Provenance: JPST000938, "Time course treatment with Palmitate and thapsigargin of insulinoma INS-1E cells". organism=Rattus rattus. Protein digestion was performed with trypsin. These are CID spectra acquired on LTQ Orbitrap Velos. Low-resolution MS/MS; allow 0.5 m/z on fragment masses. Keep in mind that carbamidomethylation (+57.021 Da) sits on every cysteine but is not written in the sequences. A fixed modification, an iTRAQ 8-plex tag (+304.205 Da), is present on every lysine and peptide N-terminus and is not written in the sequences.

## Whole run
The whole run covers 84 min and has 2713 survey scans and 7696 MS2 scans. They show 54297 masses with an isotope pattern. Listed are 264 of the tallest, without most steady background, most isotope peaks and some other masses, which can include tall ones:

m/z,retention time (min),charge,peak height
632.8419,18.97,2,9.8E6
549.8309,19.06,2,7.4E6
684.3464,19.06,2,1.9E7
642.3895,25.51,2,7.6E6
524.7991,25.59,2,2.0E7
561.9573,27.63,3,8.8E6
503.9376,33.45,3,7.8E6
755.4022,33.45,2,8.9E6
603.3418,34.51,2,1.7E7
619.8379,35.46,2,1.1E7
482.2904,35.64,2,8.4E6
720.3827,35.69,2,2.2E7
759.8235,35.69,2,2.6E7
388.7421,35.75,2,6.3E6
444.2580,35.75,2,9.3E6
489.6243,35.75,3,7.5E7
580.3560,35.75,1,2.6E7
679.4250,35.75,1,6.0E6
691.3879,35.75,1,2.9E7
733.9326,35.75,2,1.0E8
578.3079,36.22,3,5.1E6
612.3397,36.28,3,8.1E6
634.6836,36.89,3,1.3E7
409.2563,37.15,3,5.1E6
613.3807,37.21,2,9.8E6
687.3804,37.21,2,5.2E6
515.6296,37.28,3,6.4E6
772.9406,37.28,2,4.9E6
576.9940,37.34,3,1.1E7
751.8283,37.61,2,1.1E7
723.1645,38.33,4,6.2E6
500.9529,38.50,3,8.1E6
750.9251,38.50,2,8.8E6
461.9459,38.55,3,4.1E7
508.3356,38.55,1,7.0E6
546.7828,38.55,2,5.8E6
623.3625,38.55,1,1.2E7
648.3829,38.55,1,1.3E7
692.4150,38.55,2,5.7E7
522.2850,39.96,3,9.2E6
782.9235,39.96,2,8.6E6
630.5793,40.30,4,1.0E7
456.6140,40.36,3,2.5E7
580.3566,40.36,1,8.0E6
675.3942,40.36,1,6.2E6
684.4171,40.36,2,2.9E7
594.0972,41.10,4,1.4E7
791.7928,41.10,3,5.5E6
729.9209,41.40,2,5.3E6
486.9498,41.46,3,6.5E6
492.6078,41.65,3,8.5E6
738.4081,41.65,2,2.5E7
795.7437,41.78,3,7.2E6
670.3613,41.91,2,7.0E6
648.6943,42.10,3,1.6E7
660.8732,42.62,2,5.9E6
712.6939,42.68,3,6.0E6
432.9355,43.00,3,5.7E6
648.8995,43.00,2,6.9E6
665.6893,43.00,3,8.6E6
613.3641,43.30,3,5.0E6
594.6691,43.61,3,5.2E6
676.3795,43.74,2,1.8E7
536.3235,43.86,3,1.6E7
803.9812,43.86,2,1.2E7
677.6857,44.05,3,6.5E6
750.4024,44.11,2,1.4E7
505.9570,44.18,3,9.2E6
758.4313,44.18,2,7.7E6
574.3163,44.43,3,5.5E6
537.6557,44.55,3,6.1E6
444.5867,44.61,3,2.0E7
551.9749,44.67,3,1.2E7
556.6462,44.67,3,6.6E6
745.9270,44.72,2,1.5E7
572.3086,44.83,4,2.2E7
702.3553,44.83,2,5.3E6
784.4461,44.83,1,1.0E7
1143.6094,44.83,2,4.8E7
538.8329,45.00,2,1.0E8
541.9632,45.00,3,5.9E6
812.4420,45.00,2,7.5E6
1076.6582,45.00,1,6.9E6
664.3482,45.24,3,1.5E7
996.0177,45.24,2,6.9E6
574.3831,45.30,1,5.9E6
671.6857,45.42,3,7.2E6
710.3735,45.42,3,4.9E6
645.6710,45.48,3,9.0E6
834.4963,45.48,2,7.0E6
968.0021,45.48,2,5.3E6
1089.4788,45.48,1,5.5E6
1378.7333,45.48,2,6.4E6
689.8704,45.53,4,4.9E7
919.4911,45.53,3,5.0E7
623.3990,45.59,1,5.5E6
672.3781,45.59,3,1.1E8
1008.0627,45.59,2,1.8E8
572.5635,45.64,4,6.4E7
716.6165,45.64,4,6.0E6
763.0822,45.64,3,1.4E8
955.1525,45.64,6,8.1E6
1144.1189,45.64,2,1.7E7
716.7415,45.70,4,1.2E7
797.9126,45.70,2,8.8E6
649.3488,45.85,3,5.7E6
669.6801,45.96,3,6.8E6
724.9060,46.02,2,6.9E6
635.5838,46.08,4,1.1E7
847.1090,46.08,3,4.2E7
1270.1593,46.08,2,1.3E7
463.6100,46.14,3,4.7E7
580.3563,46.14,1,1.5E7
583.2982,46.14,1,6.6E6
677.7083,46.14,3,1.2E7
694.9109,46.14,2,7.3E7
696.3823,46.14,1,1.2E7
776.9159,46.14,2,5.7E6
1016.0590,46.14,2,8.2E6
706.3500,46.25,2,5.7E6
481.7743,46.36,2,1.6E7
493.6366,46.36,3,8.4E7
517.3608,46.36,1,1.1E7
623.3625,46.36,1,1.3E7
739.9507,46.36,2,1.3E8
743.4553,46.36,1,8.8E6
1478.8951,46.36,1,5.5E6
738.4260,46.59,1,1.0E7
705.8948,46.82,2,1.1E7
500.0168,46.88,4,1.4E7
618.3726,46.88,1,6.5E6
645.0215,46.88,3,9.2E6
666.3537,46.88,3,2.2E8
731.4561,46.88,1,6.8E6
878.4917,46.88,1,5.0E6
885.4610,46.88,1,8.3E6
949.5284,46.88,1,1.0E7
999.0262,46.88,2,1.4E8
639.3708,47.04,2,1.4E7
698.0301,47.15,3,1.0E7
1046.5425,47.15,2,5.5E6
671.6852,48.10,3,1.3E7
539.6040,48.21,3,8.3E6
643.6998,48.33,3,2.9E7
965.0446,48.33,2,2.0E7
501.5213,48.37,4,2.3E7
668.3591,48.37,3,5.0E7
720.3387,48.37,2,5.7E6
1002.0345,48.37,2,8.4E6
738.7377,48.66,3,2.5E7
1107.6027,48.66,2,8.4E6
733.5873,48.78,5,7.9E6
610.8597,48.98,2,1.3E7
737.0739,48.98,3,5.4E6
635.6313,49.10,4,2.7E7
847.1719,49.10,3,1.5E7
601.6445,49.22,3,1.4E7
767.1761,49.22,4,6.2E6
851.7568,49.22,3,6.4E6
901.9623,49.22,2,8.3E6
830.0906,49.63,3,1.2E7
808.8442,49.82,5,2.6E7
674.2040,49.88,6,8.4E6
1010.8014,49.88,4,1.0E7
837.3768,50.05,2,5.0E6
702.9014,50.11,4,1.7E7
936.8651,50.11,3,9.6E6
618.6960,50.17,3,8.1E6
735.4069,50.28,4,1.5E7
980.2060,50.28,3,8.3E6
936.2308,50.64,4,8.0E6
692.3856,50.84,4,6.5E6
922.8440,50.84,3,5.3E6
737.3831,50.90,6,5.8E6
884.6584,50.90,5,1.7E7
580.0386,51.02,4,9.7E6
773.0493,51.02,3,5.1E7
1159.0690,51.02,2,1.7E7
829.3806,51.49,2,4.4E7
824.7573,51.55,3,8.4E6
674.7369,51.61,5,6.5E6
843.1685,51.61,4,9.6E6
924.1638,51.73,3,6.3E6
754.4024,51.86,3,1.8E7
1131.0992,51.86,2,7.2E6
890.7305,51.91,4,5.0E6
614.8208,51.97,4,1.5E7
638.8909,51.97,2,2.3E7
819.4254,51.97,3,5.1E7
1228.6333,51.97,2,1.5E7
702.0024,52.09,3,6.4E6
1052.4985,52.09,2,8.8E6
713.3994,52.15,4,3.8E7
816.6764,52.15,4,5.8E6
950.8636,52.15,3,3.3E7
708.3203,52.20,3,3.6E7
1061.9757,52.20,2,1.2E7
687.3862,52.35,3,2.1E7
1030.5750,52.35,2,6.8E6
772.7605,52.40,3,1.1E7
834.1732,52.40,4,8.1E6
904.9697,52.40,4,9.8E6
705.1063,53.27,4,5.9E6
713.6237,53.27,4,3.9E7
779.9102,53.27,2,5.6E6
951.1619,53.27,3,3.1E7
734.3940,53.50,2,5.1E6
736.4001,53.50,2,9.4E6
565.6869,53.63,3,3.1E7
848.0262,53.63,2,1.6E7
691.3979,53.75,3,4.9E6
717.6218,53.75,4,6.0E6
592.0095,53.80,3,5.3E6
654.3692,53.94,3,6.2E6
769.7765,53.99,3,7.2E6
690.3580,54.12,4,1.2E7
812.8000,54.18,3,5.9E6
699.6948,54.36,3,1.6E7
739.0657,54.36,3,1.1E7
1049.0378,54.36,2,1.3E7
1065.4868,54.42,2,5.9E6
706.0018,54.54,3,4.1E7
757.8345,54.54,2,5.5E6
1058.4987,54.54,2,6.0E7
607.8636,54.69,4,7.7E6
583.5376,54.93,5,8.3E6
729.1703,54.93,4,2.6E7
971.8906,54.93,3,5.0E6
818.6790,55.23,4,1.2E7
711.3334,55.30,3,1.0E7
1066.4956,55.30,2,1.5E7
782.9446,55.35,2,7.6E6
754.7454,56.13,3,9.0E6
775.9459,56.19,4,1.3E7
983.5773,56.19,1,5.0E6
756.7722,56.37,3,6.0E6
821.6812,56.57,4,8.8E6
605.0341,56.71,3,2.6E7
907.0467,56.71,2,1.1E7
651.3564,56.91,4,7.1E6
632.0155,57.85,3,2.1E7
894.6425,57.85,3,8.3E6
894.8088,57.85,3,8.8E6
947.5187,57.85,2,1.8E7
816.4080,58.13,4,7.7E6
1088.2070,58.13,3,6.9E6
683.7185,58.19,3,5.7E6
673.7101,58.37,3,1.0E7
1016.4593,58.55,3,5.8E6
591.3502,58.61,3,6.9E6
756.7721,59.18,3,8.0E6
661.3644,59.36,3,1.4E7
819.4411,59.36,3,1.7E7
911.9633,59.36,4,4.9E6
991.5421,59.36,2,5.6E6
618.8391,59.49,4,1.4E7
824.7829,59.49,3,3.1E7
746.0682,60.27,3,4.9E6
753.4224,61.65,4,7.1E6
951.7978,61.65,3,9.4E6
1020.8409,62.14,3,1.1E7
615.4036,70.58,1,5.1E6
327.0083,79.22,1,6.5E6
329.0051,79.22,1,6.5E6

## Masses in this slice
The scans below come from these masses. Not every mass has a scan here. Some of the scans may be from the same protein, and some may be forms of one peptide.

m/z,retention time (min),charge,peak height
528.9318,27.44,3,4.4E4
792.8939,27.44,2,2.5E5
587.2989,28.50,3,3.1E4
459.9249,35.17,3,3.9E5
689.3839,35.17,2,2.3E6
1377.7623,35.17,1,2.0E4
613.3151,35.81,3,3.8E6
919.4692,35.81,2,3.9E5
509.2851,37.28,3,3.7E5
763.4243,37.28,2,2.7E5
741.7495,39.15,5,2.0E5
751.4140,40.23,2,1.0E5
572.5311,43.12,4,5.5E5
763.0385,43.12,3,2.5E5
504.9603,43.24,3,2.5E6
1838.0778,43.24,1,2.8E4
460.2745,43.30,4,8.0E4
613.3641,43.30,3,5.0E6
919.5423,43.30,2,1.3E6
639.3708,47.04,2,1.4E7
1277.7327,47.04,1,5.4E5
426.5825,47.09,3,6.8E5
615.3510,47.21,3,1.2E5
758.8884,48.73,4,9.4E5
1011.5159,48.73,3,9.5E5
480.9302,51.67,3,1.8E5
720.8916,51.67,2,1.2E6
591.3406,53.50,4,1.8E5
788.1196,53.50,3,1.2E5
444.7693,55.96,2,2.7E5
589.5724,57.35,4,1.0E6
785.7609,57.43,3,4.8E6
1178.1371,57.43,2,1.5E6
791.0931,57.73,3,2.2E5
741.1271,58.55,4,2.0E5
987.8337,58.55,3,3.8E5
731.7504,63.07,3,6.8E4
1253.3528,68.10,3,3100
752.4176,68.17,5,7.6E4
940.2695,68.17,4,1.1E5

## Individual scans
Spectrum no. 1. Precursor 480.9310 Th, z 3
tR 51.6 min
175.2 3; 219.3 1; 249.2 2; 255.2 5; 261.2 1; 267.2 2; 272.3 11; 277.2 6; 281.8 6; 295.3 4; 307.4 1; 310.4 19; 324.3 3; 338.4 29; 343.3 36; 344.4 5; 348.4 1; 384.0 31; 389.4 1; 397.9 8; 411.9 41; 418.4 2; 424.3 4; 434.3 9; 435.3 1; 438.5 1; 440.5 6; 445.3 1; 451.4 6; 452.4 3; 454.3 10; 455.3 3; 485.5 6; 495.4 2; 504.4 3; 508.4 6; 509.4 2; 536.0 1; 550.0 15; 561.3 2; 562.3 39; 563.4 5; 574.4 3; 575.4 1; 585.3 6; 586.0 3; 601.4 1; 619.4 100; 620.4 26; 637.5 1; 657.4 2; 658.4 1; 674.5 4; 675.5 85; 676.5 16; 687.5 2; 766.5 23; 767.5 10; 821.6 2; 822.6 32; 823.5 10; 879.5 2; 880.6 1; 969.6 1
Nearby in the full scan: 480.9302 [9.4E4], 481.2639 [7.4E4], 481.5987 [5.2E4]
Rank 1: EQLFFEAPR
Est. probability: 0.99
Other possibilities: none close
Protein: EMAP like 6 (Eml6, A0ABK0LRF1, Rattus norvegicus)
Annotation: y5 619.4 | b3 675.5 | b4++ 411.9 | b2 562.3 | y3 343.3 | b4 822.6 | y6++ 384.0 | b3++ 338.4 | y5 13C 620.4 | y6 766.5 | y5++ 310.4 | b3 13C 676.5 | b6++ 550.0 | y2 272.3 | b4 13C 823.5 | y4-H2O 454.3 | y6 13C 767.5 | b1 434.3 | b5++ 485.5 | y7++ 440.5 | b2 13C 563.4 | y2-NH3 255.2 | y1 175.2 | y8++ 504.4 | y7 879.5 | y8-H2O++ 495.4 | b3-H2O 657.4 | b5 969.6 | y7 13C 880.6 | b1 13C 435.3 | b3-H2O 13C 658.4

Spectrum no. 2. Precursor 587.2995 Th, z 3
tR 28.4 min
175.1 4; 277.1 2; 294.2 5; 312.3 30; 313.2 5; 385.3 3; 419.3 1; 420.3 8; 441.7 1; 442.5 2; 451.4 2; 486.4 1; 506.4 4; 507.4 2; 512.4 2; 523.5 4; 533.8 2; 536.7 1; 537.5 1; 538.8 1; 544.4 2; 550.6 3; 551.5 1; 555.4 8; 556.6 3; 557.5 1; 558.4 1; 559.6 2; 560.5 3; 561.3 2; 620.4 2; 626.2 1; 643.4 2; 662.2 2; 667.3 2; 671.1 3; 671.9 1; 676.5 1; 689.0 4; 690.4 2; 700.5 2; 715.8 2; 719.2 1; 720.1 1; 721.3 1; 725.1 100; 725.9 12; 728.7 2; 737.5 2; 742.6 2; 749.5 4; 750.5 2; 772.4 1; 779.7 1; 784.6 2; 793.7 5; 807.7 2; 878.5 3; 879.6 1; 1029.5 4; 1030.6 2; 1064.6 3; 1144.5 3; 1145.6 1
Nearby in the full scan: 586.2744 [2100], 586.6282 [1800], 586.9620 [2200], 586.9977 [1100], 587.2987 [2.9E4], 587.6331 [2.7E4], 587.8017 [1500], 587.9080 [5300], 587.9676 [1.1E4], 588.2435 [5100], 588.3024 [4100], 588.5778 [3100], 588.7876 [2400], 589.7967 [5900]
Rank 1: DSLEEGELRDHR
Est. probability: 0.99
Other possibilities: none close
Protein: Cyclin-dependent kinase 11B (Cdk11b, D4A3G2, Rattus norvegicus)
Annotation: b10++ 725.1 | y2 312.3 | b1 420.3 | b11++ 793.7 | y2-H2O 294.2 | y1 175.1 | b4 749.5 | y8++ 506.4 | y11++ 671.1 | b5 878.5 | b7 1064.6 | b11-H2O++ 784.6 | b4 13C 750.5 | b5 13C 879.6

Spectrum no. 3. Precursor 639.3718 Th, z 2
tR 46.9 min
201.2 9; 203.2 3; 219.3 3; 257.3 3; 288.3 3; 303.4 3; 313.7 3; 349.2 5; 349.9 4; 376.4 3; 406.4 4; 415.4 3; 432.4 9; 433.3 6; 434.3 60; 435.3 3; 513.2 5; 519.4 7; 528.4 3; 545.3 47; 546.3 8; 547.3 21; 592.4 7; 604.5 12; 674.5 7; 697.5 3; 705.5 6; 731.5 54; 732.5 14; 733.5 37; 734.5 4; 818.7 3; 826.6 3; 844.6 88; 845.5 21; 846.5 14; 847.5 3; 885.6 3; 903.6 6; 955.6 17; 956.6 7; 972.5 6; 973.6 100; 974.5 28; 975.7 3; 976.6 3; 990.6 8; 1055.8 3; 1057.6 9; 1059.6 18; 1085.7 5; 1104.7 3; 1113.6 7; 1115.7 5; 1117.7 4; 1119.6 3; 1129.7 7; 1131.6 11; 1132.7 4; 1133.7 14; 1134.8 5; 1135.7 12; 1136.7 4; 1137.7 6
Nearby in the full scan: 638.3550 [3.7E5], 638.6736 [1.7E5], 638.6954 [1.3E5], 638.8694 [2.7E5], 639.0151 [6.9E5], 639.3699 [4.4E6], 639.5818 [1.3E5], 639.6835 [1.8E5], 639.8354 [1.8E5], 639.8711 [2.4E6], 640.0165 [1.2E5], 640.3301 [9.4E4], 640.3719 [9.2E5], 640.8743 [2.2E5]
Rank 1: ELGELGSLR
Est. probability: 0.99
Other possibilities: none close
Protein: Nuclear mitotic apparatus protein 1 (Numa1, F1LW91, Rattus norvegicus)
Annotation: y8 844.6 | b1 434.3 | y7 731.5 | y5 545.3 | b4 733.5 | b2 547.3 | y8 13C 845.5 | y7 13C 732.5 | b3 604.5 | y4 432.4 | y5 13C 546.3 | b7 990.6 | a2 519.4 | y6 674.5 | b7-H2O 972.5 | b6 903.6 | a4 705.5 | b8-H2O 1085.7 | b4 13C 734.5 | a1 406.4 | y2 288.3 | b1 13C 435.3 | b6-H2O 885.6 | y4-NH3 415.4 | y8-H2O 826.6 | y5-NH3 528.4

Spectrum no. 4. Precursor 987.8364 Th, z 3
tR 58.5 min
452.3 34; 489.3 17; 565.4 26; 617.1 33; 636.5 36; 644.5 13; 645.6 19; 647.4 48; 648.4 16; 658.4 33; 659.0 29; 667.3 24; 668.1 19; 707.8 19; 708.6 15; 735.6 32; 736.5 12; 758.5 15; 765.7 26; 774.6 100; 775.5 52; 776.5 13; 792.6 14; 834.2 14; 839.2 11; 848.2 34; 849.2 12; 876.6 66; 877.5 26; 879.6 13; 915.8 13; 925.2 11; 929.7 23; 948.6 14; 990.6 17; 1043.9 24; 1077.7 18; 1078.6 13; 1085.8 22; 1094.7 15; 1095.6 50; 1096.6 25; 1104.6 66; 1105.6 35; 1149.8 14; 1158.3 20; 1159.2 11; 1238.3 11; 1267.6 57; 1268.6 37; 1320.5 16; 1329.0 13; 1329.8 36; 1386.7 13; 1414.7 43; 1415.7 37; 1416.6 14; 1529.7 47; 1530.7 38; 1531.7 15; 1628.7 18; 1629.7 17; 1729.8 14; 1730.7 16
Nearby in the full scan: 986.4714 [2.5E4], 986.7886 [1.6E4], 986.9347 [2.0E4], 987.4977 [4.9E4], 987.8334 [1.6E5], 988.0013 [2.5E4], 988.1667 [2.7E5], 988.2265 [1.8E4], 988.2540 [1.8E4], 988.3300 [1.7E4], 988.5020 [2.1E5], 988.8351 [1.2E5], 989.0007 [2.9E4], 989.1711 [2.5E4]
Rank 1: FLAVGSSEHTVDFYDLTQGTSLNR
Est. probability: 0.99
Other possibilities: none close
Protein: EMAP like 6 (Eml6, A0ABK0LRF1, Rattus norvegicus)
Annotation: b12++ 774.6 | y10 1104.6 | y8 876.6 | y11 1267.6 | b8 1095.6 | y6 647.4 | y13 1529.7 | y12 1414.7 | y13 13C 1530.7 | y12 13C 1415.7 | y11 13C 1268.6 | b3 636.5 | y10 13C 1105.6 | b1 452.3 | b13++ 848.2 | b9++ 617.1 | b4 735.6 | y8 13C 877.5 | y13++ or b12-H2O++ 765.7 | b2 565.4 | b8 13C 1096.6 | b16++ 1043.9 | b10++ 667.3 | b14++ 929.7 | b18++ 1158.3 | y12++ 707.8 | b8-H2O 1077.7 | y14 1628.7 | y14 13C 1629.7 | y4 489.3 | y6 13C 648.4 | y15 13C 1730.7 | y7-NH3 758.5 | b7-H2O 948.6 | y15 1729.8 | b5 792.6 | b8-H2O 13C 1078.6 | b6 879.6 | b4 13C 736.5

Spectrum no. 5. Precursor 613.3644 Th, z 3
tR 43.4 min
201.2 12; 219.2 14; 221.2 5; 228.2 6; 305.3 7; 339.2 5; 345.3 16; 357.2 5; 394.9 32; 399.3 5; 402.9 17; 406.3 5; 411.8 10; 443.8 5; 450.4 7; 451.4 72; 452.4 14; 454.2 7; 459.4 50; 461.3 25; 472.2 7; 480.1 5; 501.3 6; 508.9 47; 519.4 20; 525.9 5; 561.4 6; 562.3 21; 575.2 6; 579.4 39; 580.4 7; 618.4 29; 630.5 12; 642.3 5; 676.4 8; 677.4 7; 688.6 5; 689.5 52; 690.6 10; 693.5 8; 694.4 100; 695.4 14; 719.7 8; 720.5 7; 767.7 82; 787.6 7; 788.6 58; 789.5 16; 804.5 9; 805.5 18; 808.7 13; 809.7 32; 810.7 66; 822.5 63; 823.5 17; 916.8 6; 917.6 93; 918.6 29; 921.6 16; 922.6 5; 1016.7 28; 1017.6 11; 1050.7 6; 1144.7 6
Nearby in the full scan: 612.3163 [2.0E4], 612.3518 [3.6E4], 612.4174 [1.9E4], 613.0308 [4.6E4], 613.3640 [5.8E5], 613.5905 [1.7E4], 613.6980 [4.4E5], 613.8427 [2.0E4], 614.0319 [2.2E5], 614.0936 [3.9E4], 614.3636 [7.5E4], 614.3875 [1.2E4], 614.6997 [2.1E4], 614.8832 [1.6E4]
Rank 1: TIVAVEVQDQK
Est. probability: 0.99
Other possibilities: none close
Protein: Kinesin-like protein KIF1A (Kif1a, F1M4A4, Rattus norvegicus)
Annotation: y3 694.4 | b6 917.6 | y1 451.4 | y4 822.5 | b5 788.6 | b4 689.5 | b6++ 459.4 | b7++ 508.9 | y2 579.4 | b5++ 394.9 | b3 618.4 | b6 13C 918.6 | b7 1016.7 | y5++ 461.3 | y2-NH3 562.3 | b2 519.4 | y4-NH3 805.5 | y4 13C 823.5 | y5 921.6 | b5 13C 789.5 | b4++ 345.3 | y1 13C 452.4 | y3 13C 695.4 | b9++ 630.5 | b7 13C 1017.6 | y4++ 411.8 | b4 13C 690.6 | y4-H2O 804.5 | y3-H2O 676.4 | b6-H2O++ 450.4 | y2 13C 580.4 | b8 1144.7 | y6 1050.7 | y2-H2O 561.4 | b2-H2O 501.3 | y6++ 525.9 | b1 406.3 | y5 13C 922.6

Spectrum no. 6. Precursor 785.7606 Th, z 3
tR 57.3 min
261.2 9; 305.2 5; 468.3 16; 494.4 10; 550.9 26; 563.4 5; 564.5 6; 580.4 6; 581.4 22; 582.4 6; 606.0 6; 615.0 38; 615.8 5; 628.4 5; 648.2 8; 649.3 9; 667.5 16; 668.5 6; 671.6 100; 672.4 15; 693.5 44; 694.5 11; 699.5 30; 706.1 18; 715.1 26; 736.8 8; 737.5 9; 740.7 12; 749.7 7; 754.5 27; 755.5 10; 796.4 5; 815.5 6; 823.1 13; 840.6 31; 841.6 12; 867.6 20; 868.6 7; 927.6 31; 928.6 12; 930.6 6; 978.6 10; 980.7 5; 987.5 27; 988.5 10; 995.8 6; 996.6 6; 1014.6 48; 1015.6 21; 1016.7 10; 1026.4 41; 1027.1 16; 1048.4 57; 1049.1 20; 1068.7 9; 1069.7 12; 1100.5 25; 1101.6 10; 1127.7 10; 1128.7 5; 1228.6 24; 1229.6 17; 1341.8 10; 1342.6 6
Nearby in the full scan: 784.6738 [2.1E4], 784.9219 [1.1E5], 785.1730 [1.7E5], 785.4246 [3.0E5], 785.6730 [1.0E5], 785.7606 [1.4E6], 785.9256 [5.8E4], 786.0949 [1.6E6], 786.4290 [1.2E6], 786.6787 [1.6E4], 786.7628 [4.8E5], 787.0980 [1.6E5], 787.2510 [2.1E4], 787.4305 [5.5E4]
Rank 1: YLSM[+15.9949]DGLQISSFKLE
Est. probability: 0.99
Other possibilities: none close
Protein: Galectin-2 (Lgals2, Q9Z144, Rattus norvegicus)
Annotation: b9++ 671.6 | b13++ 1048.4 | y6 1014.6 | y3 693.5 | b8++ 615.0 | y4 840.6 | y5 927.6 | b6 987.5 | b10++ 715.1 | b7++ 550.9 | b7 1100.5 | b8 1228.6 | b2 581.4 | y6 13C 1015.6 | b10-H2O++ 706.1 | b8 13C 1229.6 | b1 468.3 | b12-H2O++ 823.1 | y4 13C 841.6 | y5 13C 928.6 | y3 13C 694.5 | y7 1127.7 | b9 1341.8 | b7 13C 1101.6 | b6++ 494.4 | b6 13C 988.5 | y2 261.2 | b2 13C 582.4 | y6-H2O 996.6 | y7++ 564.5 | b8-H2O++ 606.0 | b5 930.6 | b3 668.5 | b4 815.5 | y7 13C 1128.7 | b2-H2O 563.4 | y8++ 628.4

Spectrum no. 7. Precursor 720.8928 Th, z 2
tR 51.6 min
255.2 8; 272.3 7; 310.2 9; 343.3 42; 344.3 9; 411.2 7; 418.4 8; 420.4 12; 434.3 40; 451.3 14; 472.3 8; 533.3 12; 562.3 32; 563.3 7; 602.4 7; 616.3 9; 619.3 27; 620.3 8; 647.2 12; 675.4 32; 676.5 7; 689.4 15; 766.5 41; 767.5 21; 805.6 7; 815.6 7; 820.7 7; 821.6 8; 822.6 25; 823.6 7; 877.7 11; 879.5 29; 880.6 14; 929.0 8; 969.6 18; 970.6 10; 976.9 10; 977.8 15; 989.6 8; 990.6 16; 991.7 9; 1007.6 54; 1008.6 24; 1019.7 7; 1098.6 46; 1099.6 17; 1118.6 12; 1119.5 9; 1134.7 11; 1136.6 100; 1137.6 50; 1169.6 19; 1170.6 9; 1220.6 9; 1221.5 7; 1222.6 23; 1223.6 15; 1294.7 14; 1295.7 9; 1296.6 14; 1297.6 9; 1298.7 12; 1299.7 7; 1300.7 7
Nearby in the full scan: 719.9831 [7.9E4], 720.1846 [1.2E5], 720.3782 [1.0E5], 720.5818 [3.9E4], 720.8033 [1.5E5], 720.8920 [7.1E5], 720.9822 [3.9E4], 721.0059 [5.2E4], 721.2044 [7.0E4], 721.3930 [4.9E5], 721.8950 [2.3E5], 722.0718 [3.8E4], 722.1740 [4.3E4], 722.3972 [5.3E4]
Same neutral mass as scan 1, in a different charge state and at about the same time. Shared peaks include that scan's b4, b5, y2, y3, y5, y5++, y6 and y7.
Rank 1: EQLFFEAPR
Est. probability: 0.99
Other possibilities: none close
Protein: EMAP like 6 (Eml6, A0ABK0LRF1, Rattus norvegicus)
Annotation: y8 1007.6 | b6 1098.6 | y3 343.3 | y6 766.5 | b1 434.3 | b3 675.4 | b2 562.3 | y7 879.5 | y5 619.3 | b4 822.6 | y8 13C 1008.6 | y6 13C 767.5 | b7 1169.6 | b5 969.6 | b6 13C 1099.6 | y7 13C 880.6 | b5 13C 970.6 | b7 13C 1170.6 | y5++ 310.2 | y4 472.3 | y2-NH3 255.2 | y5 13C 620.3 | y5-NH3 602.4 | y2 272.3 | b3 13C 676.5 | b4 13C 823.6 | b2 13C 563.3 | b4-NH3 805.6

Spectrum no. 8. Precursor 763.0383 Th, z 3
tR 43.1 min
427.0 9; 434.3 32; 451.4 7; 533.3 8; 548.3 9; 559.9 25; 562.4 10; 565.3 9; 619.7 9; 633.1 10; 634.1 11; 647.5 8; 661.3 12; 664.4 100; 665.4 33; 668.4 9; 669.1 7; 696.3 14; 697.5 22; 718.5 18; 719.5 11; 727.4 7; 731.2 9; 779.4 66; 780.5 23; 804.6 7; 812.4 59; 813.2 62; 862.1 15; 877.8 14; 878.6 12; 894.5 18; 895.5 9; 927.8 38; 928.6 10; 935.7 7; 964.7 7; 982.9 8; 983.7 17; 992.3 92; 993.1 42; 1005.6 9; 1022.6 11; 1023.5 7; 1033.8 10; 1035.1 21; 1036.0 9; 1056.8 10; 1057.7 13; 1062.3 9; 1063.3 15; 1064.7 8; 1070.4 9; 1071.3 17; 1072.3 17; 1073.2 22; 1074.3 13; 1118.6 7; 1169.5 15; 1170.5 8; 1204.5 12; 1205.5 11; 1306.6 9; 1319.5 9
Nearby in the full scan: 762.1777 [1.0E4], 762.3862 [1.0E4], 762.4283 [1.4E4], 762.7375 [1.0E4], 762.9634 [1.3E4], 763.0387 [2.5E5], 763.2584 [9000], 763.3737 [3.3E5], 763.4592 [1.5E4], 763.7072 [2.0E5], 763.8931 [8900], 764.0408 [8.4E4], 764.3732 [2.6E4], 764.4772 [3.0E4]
Rank 1: EVYREHFQDDVFNER
Est. probability: 0.99
Other possibilities: none close
Protein: Nicotinamide phosphoribosyltransferase (Nampt, Q80Z29, Rattus norvegicus)
Annotation: y5 664.4 | b13++ 992.3 | y6 779.4 | b10++ 812.4 | y14++ 927.8 | y5 13C 665.4 | b1 434.3 | b6++ 559.9 | y6 13C 780.5 | b8++ 697.5 | y11++ 718.5 | y7 894.5 | b13-H2O++ 983.7 | b11++ 862.1 | y9 1169.5 | y8 1022.6 | y10 1306.6 | y4 565.3 | y7 13C 895.5 | a3 668.4 | b4++ 427.0 | y4-NH3 548.3 | y9 13C 1170.5 | b2 533.3 | b6 1118.6 | y8 13C 1023.5 | b12++ 935.7 | b5-NH3 964.7

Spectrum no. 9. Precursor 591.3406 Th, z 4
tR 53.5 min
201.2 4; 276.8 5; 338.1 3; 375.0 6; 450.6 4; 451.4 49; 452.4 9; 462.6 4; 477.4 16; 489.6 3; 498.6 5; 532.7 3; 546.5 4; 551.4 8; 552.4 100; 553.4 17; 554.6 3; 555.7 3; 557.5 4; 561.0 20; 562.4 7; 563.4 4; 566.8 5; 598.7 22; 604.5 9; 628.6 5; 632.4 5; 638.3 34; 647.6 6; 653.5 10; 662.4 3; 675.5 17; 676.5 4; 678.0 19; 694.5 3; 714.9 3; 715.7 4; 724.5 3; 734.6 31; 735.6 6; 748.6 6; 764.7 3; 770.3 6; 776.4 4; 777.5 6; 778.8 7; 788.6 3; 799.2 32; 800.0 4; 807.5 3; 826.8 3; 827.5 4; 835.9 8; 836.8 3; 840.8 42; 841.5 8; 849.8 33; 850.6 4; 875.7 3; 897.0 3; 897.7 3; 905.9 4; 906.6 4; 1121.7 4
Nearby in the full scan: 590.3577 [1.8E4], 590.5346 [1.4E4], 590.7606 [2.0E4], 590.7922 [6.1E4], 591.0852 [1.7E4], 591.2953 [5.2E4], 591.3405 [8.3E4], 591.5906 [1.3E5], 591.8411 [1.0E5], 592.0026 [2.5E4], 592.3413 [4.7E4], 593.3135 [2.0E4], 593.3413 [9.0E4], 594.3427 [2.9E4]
Rank 1: GDVVLQSDHVIETLTK
Est. probability: 0.95
Other possibilities: none close
Protein: Unconventional myosin-Ic (Myo1c, Q63355, Rattus norvegicus)
Annotation: y2 552.4 | y1 451.4 | b13-H2O++ 840.8 | b13++ 849.8 | b12++ 799.2 | b11++ 734.6 | b10++ 678.0 | b4 675.5 | y2 13C 553.4 | b2 477.4 | y1 13C 452.4 | y4-H2O 748.6 | b9++ 628.6 | b4 13C 676.5 | b5 788.6

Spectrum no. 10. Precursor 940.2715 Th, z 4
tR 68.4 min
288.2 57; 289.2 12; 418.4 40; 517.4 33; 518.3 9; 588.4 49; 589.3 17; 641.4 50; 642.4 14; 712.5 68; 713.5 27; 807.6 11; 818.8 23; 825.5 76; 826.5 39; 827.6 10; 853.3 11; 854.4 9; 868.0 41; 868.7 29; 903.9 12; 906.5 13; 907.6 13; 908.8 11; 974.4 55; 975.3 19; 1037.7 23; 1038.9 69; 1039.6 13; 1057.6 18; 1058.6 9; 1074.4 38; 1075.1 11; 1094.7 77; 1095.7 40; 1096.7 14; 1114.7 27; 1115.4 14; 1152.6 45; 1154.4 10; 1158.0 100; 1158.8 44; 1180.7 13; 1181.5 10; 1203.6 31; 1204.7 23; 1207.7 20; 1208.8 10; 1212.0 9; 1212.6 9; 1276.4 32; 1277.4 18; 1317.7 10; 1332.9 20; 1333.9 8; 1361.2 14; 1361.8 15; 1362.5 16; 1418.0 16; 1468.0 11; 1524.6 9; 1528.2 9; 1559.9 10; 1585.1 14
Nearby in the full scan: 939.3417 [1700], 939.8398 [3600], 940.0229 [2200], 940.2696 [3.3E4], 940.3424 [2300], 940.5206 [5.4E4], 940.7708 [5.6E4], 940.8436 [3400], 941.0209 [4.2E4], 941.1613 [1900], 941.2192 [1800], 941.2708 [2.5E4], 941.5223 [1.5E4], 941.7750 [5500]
Rank 1: IVAPSGSTADKVVIEACDELGIVLAHTDLR
Est. probability: 0.99
Other possibilities: none close
Protein: Bifunctional purine biosynthesis protein ATIC (Atic, O35567, Rattus norvegicus)
Annotation: b28+++ 1158.0 | y10 1094.7 | y7 825.5 | b15++ 1038.9 | y6 712.5 | y2 288.2 | b14++ 974.4 | y5 641.4 | b3 588.4 | b12++ 868.0 | b1 418.4 | y10 13C 1095.7 | y7 13C 826.5 | b16++ 1074.4 | b2 517.4 | b19++ 1276.4 | b10 1203.6 | y6 13C 713.5 | b11++ 818.8 | b10 13C 1204.7 | y9 1037.7 | b20++ 1332.9 | y11 1207.7 | b3 13C 589.3 | b22++ 1418.0 | y22-H2O++ 1362.5 | y5 13C 642.4 | b21++ 1361.2 | y16++ or y8-H2O 906.5 | y7-H2O 807.6 | y11 13C 1208.8 | b17++ 1154.4 | b2 13C 518.3 | b18++ 1212.0

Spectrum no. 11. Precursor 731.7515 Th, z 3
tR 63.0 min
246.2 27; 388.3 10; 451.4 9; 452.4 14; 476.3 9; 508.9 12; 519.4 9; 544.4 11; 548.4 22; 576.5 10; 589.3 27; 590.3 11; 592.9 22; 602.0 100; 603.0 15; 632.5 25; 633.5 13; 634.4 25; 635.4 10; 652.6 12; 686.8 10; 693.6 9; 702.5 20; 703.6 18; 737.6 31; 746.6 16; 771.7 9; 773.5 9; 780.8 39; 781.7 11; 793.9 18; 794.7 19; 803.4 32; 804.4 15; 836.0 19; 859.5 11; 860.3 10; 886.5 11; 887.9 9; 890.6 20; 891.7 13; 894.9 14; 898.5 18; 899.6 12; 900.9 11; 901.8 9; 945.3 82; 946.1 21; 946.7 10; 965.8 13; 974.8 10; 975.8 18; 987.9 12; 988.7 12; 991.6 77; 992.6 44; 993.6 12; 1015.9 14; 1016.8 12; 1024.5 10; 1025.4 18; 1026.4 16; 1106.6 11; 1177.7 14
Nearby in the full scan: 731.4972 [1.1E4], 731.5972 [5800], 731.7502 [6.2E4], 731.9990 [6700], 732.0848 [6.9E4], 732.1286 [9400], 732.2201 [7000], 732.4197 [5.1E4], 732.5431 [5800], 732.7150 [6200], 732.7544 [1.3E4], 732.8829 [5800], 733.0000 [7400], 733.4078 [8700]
Rank 1: TIDRLIADTSTIITEAR
Est. probability: 0.99
Other possibilities: none close
Protein: MTCL family member 3 (Mtcl3, A0ABK0L8H3, Rattus norvegicus)
Annotation: b8++ 602.0 | y9 991.6 | y9 13C 992.6 | y14++ 780.8 | y7 803.4 | b11-H2O++ 737.6 | y5 or y11++ 589.3 | y2 246.2 | b3 634.4 | b8-H2O++ 592.9 | y8 890.6 | y6 702.5 | b11++ 746.6 | y7 13C 804.4 | b5++ 452.4 | y11 1177.7 | y16++ 894.9 | y8 13C 891.7 | b6++ 508.9 | b9++ 652.6 | y10 1106.6 | b13++ 859.5 | b7++ 544.4 | b15++ 974.8 | b3 13C 635.4 | b4-NH3 773.5 | y4 476.3 | b2 519.4

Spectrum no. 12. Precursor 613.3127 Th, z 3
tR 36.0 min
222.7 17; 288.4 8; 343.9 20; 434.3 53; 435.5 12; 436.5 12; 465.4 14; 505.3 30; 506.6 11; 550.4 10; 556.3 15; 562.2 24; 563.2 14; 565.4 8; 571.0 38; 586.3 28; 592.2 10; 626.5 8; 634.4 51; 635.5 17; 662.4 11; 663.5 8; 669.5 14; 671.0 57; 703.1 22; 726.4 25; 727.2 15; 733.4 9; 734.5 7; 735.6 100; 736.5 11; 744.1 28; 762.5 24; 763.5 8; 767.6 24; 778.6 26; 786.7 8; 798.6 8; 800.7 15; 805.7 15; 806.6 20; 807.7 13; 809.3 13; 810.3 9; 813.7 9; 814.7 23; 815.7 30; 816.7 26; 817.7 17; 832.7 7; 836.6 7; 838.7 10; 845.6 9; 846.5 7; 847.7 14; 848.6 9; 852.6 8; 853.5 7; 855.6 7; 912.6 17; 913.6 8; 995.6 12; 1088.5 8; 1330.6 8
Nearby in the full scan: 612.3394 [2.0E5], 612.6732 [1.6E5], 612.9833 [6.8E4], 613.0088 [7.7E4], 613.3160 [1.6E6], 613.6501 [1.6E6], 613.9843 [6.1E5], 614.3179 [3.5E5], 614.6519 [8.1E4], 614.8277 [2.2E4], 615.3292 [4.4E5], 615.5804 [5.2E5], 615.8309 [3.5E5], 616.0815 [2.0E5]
Rank 1: EAEQM[+15.9949]GGELERLR
Est. probability: 0.90
Other possibilities: none close
Protein: Nuclear mitotic apparatus protein 1 (Numa1, F1LW91, Rattus norvegicus)
Annotation: b1 434.3 | b3 634.4 | y6 815.7 | b2 505.3 | b4 762.5 | y12++ 703.1 | y5++ 343.9 | b3 13C 635.5 | y3++ 222.7 | y4-NH3 556.3 | y8++ 465.4 | y5-NH3 669.5 | y2 288.4 | b4 13C 763.5 | b12++ 832.7 | y7-NH3 855.6

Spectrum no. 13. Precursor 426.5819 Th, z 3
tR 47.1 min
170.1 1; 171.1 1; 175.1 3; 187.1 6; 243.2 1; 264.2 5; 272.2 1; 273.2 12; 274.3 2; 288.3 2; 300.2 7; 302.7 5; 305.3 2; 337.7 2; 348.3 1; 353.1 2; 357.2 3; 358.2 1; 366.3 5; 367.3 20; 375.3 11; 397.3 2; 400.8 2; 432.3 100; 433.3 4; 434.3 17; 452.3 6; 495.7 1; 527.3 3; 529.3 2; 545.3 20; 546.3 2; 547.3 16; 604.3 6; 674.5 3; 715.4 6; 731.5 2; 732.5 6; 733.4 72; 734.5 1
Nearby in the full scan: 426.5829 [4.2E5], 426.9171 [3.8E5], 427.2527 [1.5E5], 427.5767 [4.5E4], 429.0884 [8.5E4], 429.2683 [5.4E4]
Same neutral mass as scan 3, at another charge and at about the same time. The peaks in common include that scan's b2, b3, b4, y2, y4, y5, y6 and y7.
Rank 1: ELGELGSLR
Est. probability: 0.99
Other possibilities: none close
Protein: Nuclear mitotic apparatus protein 1 (Numa1, F1LW91, Rattus norvegicus)
Annotation: y4 432.3 | b4 733.4 | b4++ 367.3 | y5 545.3 | b1 434.3 | b2 547.3 | y5++ 273.2 | y3 375.3 | b6++ 452.3 | b4-H2O 715.4 | b3 604.3 | y7++ 366.3 | y5-H2O++ 264.2 | y4 13C 433.3 | y6 674.5 | y5-H2O 527.3 | y1 175.1 | y2 288.3 | y7 731.5 | y5 13C 546.3 | b4 13C 734.5

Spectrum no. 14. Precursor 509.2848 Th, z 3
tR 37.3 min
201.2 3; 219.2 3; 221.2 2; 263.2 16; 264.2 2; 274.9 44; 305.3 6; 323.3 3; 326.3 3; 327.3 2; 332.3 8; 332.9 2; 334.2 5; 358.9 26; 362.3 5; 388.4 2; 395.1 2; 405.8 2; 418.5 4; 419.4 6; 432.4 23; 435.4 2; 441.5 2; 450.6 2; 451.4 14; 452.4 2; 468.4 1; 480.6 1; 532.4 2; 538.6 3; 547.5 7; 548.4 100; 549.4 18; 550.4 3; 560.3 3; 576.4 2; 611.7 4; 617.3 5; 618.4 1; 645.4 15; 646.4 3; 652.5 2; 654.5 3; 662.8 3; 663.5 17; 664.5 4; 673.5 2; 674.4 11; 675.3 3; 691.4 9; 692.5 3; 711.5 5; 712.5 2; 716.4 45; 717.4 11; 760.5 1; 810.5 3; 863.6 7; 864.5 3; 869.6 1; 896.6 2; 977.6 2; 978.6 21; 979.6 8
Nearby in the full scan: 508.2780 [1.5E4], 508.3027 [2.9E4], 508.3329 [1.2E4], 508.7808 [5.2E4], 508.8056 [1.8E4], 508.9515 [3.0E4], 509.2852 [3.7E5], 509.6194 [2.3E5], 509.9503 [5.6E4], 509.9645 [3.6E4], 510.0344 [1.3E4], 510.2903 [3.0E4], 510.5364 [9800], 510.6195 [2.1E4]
Rank 1: GGPEAFDPK
Est. probability: 0.99
Other possibilities: none close
Protein: Exocyst complex component 5 (Exoc5, P97878, Rattus norvegicus)
Annotation: y2 548.4 | b5 716.4 | y2++ 274.9 | b5++ 358.9 | b6++ or y5-H2O++ 432.4 | b7 978.6 | y2 13C 549.4 | y3 663.5 | b4 645.4 | y1 451.4 | b5 13C 717.4 | b7 13C 979.6 | y3++ 332.3 | b2 419.4 | a1 334.2 | b1 362.3 | y3 13C 664.5 | y4 810.5 | y5++ 441.5 | y4++ 405.8 | y1 13C 452.4

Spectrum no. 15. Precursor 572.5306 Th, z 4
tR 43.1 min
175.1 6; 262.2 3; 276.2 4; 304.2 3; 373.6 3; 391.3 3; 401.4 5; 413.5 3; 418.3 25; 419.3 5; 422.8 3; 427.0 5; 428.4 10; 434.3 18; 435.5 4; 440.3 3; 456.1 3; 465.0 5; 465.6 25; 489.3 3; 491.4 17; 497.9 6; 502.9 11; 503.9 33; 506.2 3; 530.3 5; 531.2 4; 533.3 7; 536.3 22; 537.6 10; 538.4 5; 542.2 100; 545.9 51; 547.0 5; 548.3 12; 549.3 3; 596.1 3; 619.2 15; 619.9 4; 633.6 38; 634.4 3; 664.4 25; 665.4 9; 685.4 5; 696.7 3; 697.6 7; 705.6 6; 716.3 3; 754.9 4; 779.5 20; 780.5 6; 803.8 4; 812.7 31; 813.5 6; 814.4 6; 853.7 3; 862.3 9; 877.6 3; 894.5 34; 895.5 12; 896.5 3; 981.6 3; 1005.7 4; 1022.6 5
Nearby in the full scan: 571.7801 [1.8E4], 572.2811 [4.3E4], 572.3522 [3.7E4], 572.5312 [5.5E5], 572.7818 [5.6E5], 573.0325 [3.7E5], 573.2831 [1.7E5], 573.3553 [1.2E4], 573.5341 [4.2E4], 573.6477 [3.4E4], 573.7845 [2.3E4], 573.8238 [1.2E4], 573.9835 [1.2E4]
Same neutral mass as scan 8, at another charge and at about the same time. Recurring here: scan 8's b1, b10++, b11++, y5, y6, y7 and y8.
Rank 1: EVYREHFQDDVFNER
Est. probability: 0.99
Other possibilities: none close
Protein: Nicotinamide phosphoribosyltransferase (Nampt, Q80Z29, Rattus norvegicus)
Annotation: b10+++ 542.2 | b7++ 633.6 | y7 894.5 | b9+++ 503.9 | b10++ 812.7 | y3 418.3 | y5 664.4 | b8+++ 465.6 | y6 779.5 | b1 434.3 | b5++ 491.4 | y4-NH3 548.3 | y7 13C 895.5 | y8-H2O++ 502.9 | y5 13C 665.4 | b11++ 862.3 | y1 175.1 | y6 13C 780.5 | y3 13C 419.3 | y8 1022.6 | b1 13C 435.5 | b5 981.6 | y2 304.2 | y4-NH3 13C 549.3

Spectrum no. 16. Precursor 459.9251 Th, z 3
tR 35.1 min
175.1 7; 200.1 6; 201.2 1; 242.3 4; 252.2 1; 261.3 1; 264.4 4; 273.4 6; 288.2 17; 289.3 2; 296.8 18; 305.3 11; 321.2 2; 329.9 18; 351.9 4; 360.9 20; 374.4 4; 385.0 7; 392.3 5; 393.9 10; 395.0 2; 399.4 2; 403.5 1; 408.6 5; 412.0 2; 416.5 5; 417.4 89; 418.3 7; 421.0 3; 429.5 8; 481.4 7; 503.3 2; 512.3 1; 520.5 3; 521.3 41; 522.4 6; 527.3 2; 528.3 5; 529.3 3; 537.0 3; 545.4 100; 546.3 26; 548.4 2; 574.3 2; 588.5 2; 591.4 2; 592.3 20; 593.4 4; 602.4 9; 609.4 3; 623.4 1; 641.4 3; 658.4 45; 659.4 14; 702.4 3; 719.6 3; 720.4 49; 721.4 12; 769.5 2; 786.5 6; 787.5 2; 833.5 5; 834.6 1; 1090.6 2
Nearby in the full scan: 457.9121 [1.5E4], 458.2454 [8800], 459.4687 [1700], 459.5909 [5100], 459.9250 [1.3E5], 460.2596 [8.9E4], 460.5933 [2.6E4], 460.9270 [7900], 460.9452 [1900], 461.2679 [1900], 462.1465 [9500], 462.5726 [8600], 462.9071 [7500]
Rank 1: SEAQLQEIR
Est. probability: 0.99
Other possibilities: none close
Protein: Nucleoporin 214 (Nup214, D4ACK1, Rattus norvegicus)
Annotation: y4 545.4 | b5++ or y3 417.4 | b4 720.4 | y5 658.4 | b2 521.3 | y4 13C 546.3 | b4++ 360.9 | b3 592.3 | b3++ 296.8 | y5++ 329.9 | y2 288.2 | y5 13C 659.4 | b4 13C 721.4 | y6++ 393.9 | b8++ 602.4 | y7++ 429.5 | b6++ 481.4 | y1 175.1 | y6 786.5 | y4++ 273.4 | b2 13C 522.4 | b1 392.3 | b5 833.5 | y4-NH3 528.3 | b4-H2O 702.4 | y5-NH3 641.4 | y4-H2O 527.3 | b7 1090.6 | y6-NH3 769.5 | y6 13C 787.5 | b5 13C 834.6

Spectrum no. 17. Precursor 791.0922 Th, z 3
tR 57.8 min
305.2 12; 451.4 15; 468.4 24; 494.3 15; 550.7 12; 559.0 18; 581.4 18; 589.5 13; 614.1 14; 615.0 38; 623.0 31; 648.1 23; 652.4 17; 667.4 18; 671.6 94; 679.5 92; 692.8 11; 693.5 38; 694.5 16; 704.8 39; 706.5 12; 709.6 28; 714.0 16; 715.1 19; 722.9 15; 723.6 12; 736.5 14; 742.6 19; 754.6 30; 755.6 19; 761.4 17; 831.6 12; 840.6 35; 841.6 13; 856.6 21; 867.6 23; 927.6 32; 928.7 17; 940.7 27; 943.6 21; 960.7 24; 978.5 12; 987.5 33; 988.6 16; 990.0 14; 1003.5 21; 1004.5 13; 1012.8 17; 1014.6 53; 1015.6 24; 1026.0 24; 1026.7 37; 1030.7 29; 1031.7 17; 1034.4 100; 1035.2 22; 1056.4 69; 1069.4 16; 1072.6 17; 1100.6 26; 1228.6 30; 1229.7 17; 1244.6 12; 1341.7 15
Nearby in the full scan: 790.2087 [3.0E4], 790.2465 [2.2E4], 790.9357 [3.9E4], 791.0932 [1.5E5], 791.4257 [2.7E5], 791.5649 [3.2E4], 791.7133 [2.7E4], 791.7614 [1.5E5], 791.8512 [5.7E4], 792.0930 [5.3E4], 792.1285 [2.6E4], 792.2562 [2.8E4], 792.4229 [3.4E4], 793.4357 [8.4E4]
Compared with scan 6, this peptide measures about 15.99 Da heavier. The peaks in common include that scan's b1, b2, y3, y4, y5 and y6. Shifted by that mass, divided by the ion's charge: scan 6's b4 to 831.6, b6 to 1003.5, b7++ to 559.0, b8 to 1244.6, b8++ to 623.0.
Rank 1: YLSM[+31.9898]DGLQISSFKLE
Est. probability: 0.85
Other possibilities: none close
Protein: Galectin-2 (Lgals2, Q9Z144, Rattus norvegicus)
Annotation: b9++ 679.5 | b13++ 1056.4 | y6 1014.6 | y3 693.5 | y4 840.6 | y5 927.6 | b8++ 623.0 | y6 13C 1015.6 | b1 468.4 | y14-H2O++ 943.6 | b6 1003.5 | b2 581.4 | b7++ 559.0 | y5 13C 928.7 | y3 13C 694.5 | b10++ 722.9 | b8-H2O++ 614.1 | y4 13C 841.6 | b6 13C 1004.5 | b4 831.6 | b8 1244.6

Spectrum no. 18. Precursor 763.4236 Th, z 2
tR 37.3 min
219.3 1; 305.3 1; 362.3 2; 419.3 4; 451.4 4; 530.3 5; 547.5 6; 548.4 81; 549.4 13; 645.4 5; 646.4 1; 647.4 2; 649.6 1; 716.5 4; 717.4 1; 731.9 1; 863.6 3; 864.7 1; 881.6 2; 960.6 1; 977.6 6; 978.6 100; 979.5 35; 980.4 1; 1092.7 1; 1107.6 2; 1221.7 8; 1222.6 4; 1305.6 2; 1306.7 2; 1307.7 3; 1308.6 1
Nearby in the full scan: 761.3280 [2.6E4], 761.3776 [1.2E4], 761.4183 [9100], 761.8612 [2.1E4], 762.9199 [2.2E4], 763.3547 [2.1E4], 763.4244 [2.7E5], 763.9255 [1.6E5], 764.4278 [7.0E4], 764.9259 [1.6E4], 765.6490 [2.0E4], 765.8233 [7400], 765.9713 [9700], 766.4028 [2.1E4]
Same neutral mass as scan 14, in a different charge state and at about the same time. Recurring here: that scan's b1, b2, b4, b5, b7, y1 and y2.
Rank 1: GGPEAFDPK
Est. probability: 0.99
Other possibilities: none close
Protein: Exocyst complex component 5 (Exoc5, P97878, Rattus norvegicus)
Annotation: b7 978.6 | y2 548.4 | b7 13C 979.5 | y2 13C 549.4 | y2-H2O 530.3 | b4 645.4 | y1 451.4 | b5 716.5 | b2 419.3 | b1 362.3 | b7-H2O 960.6 | b5 13C 717.4

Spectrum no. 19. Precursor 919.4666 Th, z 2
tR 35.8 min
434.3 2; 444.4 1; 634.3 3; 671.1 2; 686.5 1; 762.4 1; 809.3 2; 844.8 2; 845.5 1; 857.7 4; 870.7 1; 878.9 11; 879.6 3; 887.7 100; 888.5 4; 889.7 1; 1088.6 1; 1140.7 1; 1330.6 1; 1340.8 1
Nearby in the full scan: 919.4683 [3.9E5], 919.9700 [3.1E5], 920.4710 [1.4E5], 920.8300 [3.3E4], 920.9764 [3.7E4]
The same neutral mass as scan 12, at another charge and at about the same time. Recurring here: scan 12's b1, b3 and b4.
Rank 1: EAEQM[+15.9949]GGELERLR
Est. probability: 0.90
Other possibilities: none close
Protein: Nuclear mitotic apparatus protein 1 (Numa1, F1LW91, Rattus norvegicus)
Annotation: b3 634.3 | b1 434.3 | b4 762.4 | y5 686.5 | y3 444.4

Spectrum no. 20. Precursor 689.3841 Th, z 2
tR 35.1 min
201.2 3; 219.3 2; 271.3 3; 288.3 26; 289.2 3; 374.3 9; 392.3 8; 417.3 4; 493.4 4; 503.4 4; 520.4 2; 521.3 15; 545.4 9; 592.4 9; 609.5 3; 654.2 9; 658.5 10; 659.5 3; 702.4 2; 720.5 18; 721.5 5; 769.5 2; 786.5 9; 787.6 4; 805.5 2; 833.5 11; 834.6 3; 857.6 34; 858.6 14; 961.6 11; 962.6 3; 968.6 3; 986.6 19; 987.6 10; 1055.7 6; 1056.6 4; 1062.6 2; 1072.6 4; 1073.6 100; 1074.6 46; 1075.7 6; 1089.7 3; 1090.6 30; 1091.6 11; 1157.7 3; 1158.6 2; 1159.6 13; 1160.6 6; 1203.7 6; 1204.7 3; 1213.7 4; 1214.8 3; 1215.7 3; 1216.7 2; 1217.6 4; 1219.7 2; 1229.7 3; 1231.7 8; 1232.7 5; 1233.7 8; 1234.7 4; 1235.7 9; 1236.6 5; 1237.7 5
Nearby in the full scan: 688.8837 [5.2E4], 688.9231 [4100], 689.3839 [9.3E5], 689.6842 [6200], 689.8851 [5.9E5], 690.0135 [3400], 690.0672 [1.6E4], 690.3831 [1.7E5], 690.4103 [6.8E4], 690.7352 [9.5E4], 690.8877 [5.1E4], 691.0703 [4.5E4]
The same neutral mass as scan 16, in a different charge state and at about the same time. Recurring here: that scan's b3, b4, b5, b7, y2, y4, y5 and y6.
Rank 1: SEAQLQEIR
Est. probability: 0.99
Other possibilities: none close
Protein: Nucleoporin 214 (Nup214, D4ACK1, Rattus norvegicus)
Annotation: b7-NH3 1073.6 | b7-NH3 13C 1074.6 | y7 857.6 | b7 1090.6 | y2 288.3 | y8 986.6 | b4 720.5 | b2 521.3 | y7 13C 858.6 | b5 833.5 | b7 13C 1091.6 | b6 961.6 | y5 658.5 | y8 13C 987.6 | y6 786.5 | y4 545.4 | b3 592.4 | b1 392.3 | b8 1203.7 | b4 13C 721.5 | b2-H2O 503.4 | a2 493.4 | y3 417.3 | b7-H2O 1072.6 | y6 13C 787.6 | b5 13C 834.6 | b8 13C 1204.7 | y8-H2O 968.6 | y2-NH3 271.3 | y5 13C 659.5 | b6 13C 962.6 | y6-NH3 769.5 | a5 805.5 | b4-H2O 702.4 | a7 1062.6

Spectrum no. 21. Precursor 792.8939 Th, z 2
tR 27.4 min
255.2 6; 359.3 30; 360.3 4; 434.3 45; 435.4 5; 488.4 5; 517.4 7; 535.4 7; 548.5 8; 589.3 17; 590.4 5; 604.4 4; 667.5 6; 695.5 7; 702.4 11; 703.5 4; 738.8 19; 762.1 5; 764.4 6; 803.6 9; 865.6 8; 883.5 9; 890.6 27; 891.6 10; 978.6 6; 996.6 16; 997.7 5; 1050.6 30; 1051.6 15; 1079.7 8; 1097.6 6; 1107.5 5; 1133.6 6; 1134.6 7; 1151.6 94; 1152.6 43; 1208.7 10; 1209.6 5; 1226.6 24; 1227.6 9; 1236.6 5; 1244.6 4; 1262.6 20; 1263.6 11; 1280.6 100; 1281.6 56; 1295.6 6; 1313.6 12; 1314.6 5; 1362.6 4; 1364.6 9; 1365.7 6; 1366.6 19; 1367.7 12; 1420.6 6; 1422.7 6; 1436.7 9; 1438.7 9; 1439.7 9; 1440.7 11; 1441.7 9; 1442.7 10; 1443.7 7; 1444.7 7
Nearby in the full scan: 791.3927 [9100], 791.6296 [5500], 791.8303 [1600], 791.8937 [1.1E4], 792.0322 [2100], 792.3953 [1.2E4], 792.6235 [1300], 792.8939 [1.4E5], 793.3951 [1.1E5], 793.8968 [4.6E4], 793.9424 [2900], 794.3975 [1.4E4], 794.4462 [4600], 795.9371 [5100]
Rank 1: ETCSTLTESPR
Est. probability: 0.99
Other possibilities: none close
Protein: Enhancer of mRNA-decapping protein 4 (Edc4, Q3ZAV8, Rattus norvegicus)
Annotation: y10 1151.6 | b1 434.3 | y10 13C 1152.6 | y3 359.3 | y9 1050.6 | y8 890.6 | b8 1226.6 | y5 589.3 | b6 996.6 | y9 13C 1051.6 | b9 1313.6 | y6 702.4 | b8-H2O 1208.7 | y8 13C 891.6 | y7 803.6 | b5 883.5 | b8 13C 1227.6 | b7-H2O 1079.7 | b2 535.4 | b2-H2O 517.4 | b3 695.5 | y10-NH3 1134.6 | a3 667.5 | b4-H2O 764.4 | y10-H2O 1133.6 | b7 1097.6 | b9-H2O 1295.6 | y2-NH3 255.2 | b6-H2O 978.6 | b1 13C 435.4 | y4 488.4 | b8-H2O 13C 1209.6 | b9 13C 1314.6 | b6 13C 997.7 | y5 13C 590.4 | y6 13C 703.5 | y3 13C 360.3

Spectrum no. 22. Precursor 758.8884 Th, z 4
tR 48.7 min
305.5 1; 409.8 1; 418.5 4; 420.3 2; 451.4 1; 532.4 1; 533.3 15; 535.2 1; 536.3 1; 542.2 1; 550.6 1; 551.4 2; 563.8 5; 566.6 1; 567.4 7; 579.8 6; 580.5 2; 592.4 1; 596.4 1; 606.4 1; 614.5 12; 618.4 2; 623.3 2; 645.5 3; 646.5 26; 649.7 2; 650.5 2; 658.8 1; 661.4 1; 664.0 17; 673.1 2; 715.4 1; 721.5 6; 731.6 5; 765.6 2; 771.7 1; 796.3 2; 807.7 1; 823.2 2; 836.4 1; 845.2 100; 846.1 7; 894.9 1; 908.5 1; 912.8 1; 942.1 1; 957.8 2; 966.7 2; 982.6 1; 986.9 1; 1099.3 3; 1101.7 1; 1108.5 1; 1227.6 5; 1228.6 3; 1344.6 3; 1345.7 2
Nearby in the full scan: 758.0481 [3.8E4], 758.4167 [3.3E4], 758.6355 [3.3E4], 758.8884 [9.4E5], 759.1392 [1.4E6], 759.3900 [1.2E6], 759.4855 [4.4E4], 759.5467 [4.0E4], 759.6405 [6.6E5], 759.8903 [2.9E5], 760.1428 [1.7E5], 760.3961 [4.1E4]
Rank 1: DFPGPPGEGSVPGPGVVSYTTVQDGRR
Est. probability: 0.90
Other possibilities: none close
Protein: Erythrocyte membrane protein band 4.1-like 2 (Epb41l2, A0ABK0LQ45, Rattus norvegicus)
Annotation: y16++ 845.2 | b3-H2O 646.5 | b11-H2O++ or b3 664.0 | y5-NH3 or b10-H2O++ 614.5 | b2 567.4 | b4 721.5 | b9++ 579.8 | b10-H2O 1227.6 | y16+++ 563.8 | b10-H2O 13C 1228.6 | y22-H2O++ 1099.3 | b11 1344.6 | b1 420.3 | b11++ 673.1 | b11 13C 1345.7

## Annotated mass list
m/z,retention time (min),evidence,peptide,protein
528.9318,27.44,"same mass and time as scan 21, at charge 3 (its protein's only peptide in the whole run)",ETCSTLTESPR,Edc4 (rests on one peptide)
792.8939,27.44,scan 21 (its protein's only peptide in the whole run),ETCSTLTESPR,Edc4 (rests on one peptide)
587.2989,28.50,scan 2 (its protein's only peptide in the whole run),DSLEEGELRDHR,Cdk11b (rests on one peptide)
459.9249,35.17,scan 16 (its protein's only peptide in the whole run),SEAQLQEIR,Nup214 (rests on one peptide)
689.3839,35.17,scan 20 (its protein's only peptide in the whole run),SEAQLQEIR,Nup214 (rests on one peptide)
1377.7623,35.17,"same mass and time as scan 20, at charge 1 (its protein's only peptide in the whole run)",SEAQLQEIR,Nup214 (rests on one peptide)
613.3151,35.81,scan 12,EAEQM[+15.9949]GGELERLR,Numa1
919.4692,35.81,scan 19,EAEQM[+15.9949]GGELERLR,Numa1
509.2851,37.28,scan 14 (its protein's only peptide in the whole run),GGPEAFDPK,Exoc5 (rests on one peptide)
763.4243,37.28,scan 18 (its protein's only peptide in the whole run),GGPEAFDPK,Exoc5 (rests on one peptide)
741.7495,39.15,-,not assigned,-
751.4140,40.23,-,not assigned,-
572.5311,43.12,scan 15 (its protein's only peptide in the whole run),EVYREHFQDDVFNER,Nampt (rests on one peptide)
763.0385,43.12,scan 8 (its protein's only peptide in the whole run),EVYREHFQDDVFNER,Nampt (rests on one peptide)
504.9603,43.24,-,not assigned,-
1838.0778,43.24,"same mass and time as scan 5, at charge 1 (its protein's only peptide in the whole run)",TIVAVEVQDQK,Kif1a (rests on one peptide)
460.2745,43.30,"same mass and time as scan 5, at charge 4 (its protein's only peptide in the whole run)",TIVAVEVQDQK,Kif1a (rests on one peptide)
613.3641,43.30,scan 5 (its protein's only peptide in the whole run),TIVAVEVQDQK,Kif1a (rests on one peptide)
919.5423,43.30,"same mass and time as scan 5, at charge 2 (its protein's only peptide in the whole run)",TIVAVEVQDQK,Kif1a (rests on one peptide)
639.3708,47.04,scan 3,ELGELGSLR,Numa1
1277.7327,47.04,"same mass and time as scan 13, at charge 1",ELGELGSLR,Numa1
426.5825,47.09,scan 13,ELGELGSLR,Numa1
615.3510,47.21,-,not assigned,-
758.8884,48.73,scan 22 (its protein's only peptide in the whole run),DFPGPPGEGSVPGPGVVSYTTVQDGRR,Epb41l2 (rests on one peptide)
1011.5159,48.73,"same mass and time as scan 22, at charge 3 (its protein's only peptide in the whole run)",DFPGPPGEGSVPGPGVVSYTTVQDGRR,Epb41l2 (rests on one peptide)
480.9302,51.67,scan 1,EQLFFEAPR,Eml6
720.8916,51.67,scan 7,EQLFFEAPR,Eml6
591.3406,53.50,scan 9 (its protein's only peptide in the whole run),GDVVLQSDHVIETLTK,Myo1c (rests on one peptide)
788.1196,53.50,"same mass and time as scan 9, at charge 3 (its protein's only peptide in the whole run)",GDVVLQSDHVIETLTK,Myo1c (rests on one peptide)
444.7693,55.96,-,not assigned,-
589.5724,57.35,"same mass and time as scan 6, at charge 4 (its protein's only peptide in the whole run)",YLSM[+15.9949]DGLQISSFKLE,Lgals2 (rests on one peptide)
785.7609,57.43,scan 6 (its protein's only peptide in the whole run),YLSM[+15.9949]DGLQISSFKLE,Lgals2 (rests on one peptide)
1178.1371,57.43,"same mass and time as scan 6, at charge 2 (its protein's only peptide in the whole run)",YLSM[+15.9949]DGLQISSFKLE,Lgals2 (rests on one peptide)
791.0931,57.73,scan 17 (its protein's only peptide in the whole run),YLSM[+31.9898]DGLQISSFKLE,Lgals2 (rests on one peptide)
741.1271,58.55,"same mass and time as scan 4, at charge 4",FLAVGSSEHTVDFYDLTQGTSLNR,Eml6
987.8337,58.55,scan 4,FLAVGSSEHTVDFYDLTQGTSLNR,Eml6
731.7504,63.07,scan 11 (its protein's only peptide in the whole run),TIDRLIADTSTIITEAR,Mtcl3 (rests on one peptide)
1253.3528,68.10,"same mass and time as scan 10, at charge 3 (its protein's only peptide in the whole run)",IVAPSGSTADKVVIEACDELGIVLAHTDLR,Atic (rests on one peptide)
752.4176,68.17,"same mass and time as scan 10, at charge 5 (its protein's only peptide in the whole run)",IVAPSGSTADKVVIEACDELGIVLAHTDLR,Atic (rests on one peptide)
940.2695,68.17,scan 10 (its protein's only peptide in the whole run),IVAPSGSTADKVVIEACDELGIVLAHTDLR,Atic (rests on one peptide)

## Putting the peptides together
- Scans 1, 4 and 7: 2 peptides of EMAP like 6 (Eml6, A0ABK0LRF1, Rattus norvegicus). These scans cover residues 1148-1156 and 1792-1815 of its 1966 residues.
- Scans 3, 12, 13 and 19: 2 peptides of Nuclear mitotic apparatus protein 1 (Numa1, F1LW91, Rattus norvegicus). These scans cover residues 960-972 and 1399-1407 of its 2106 residues.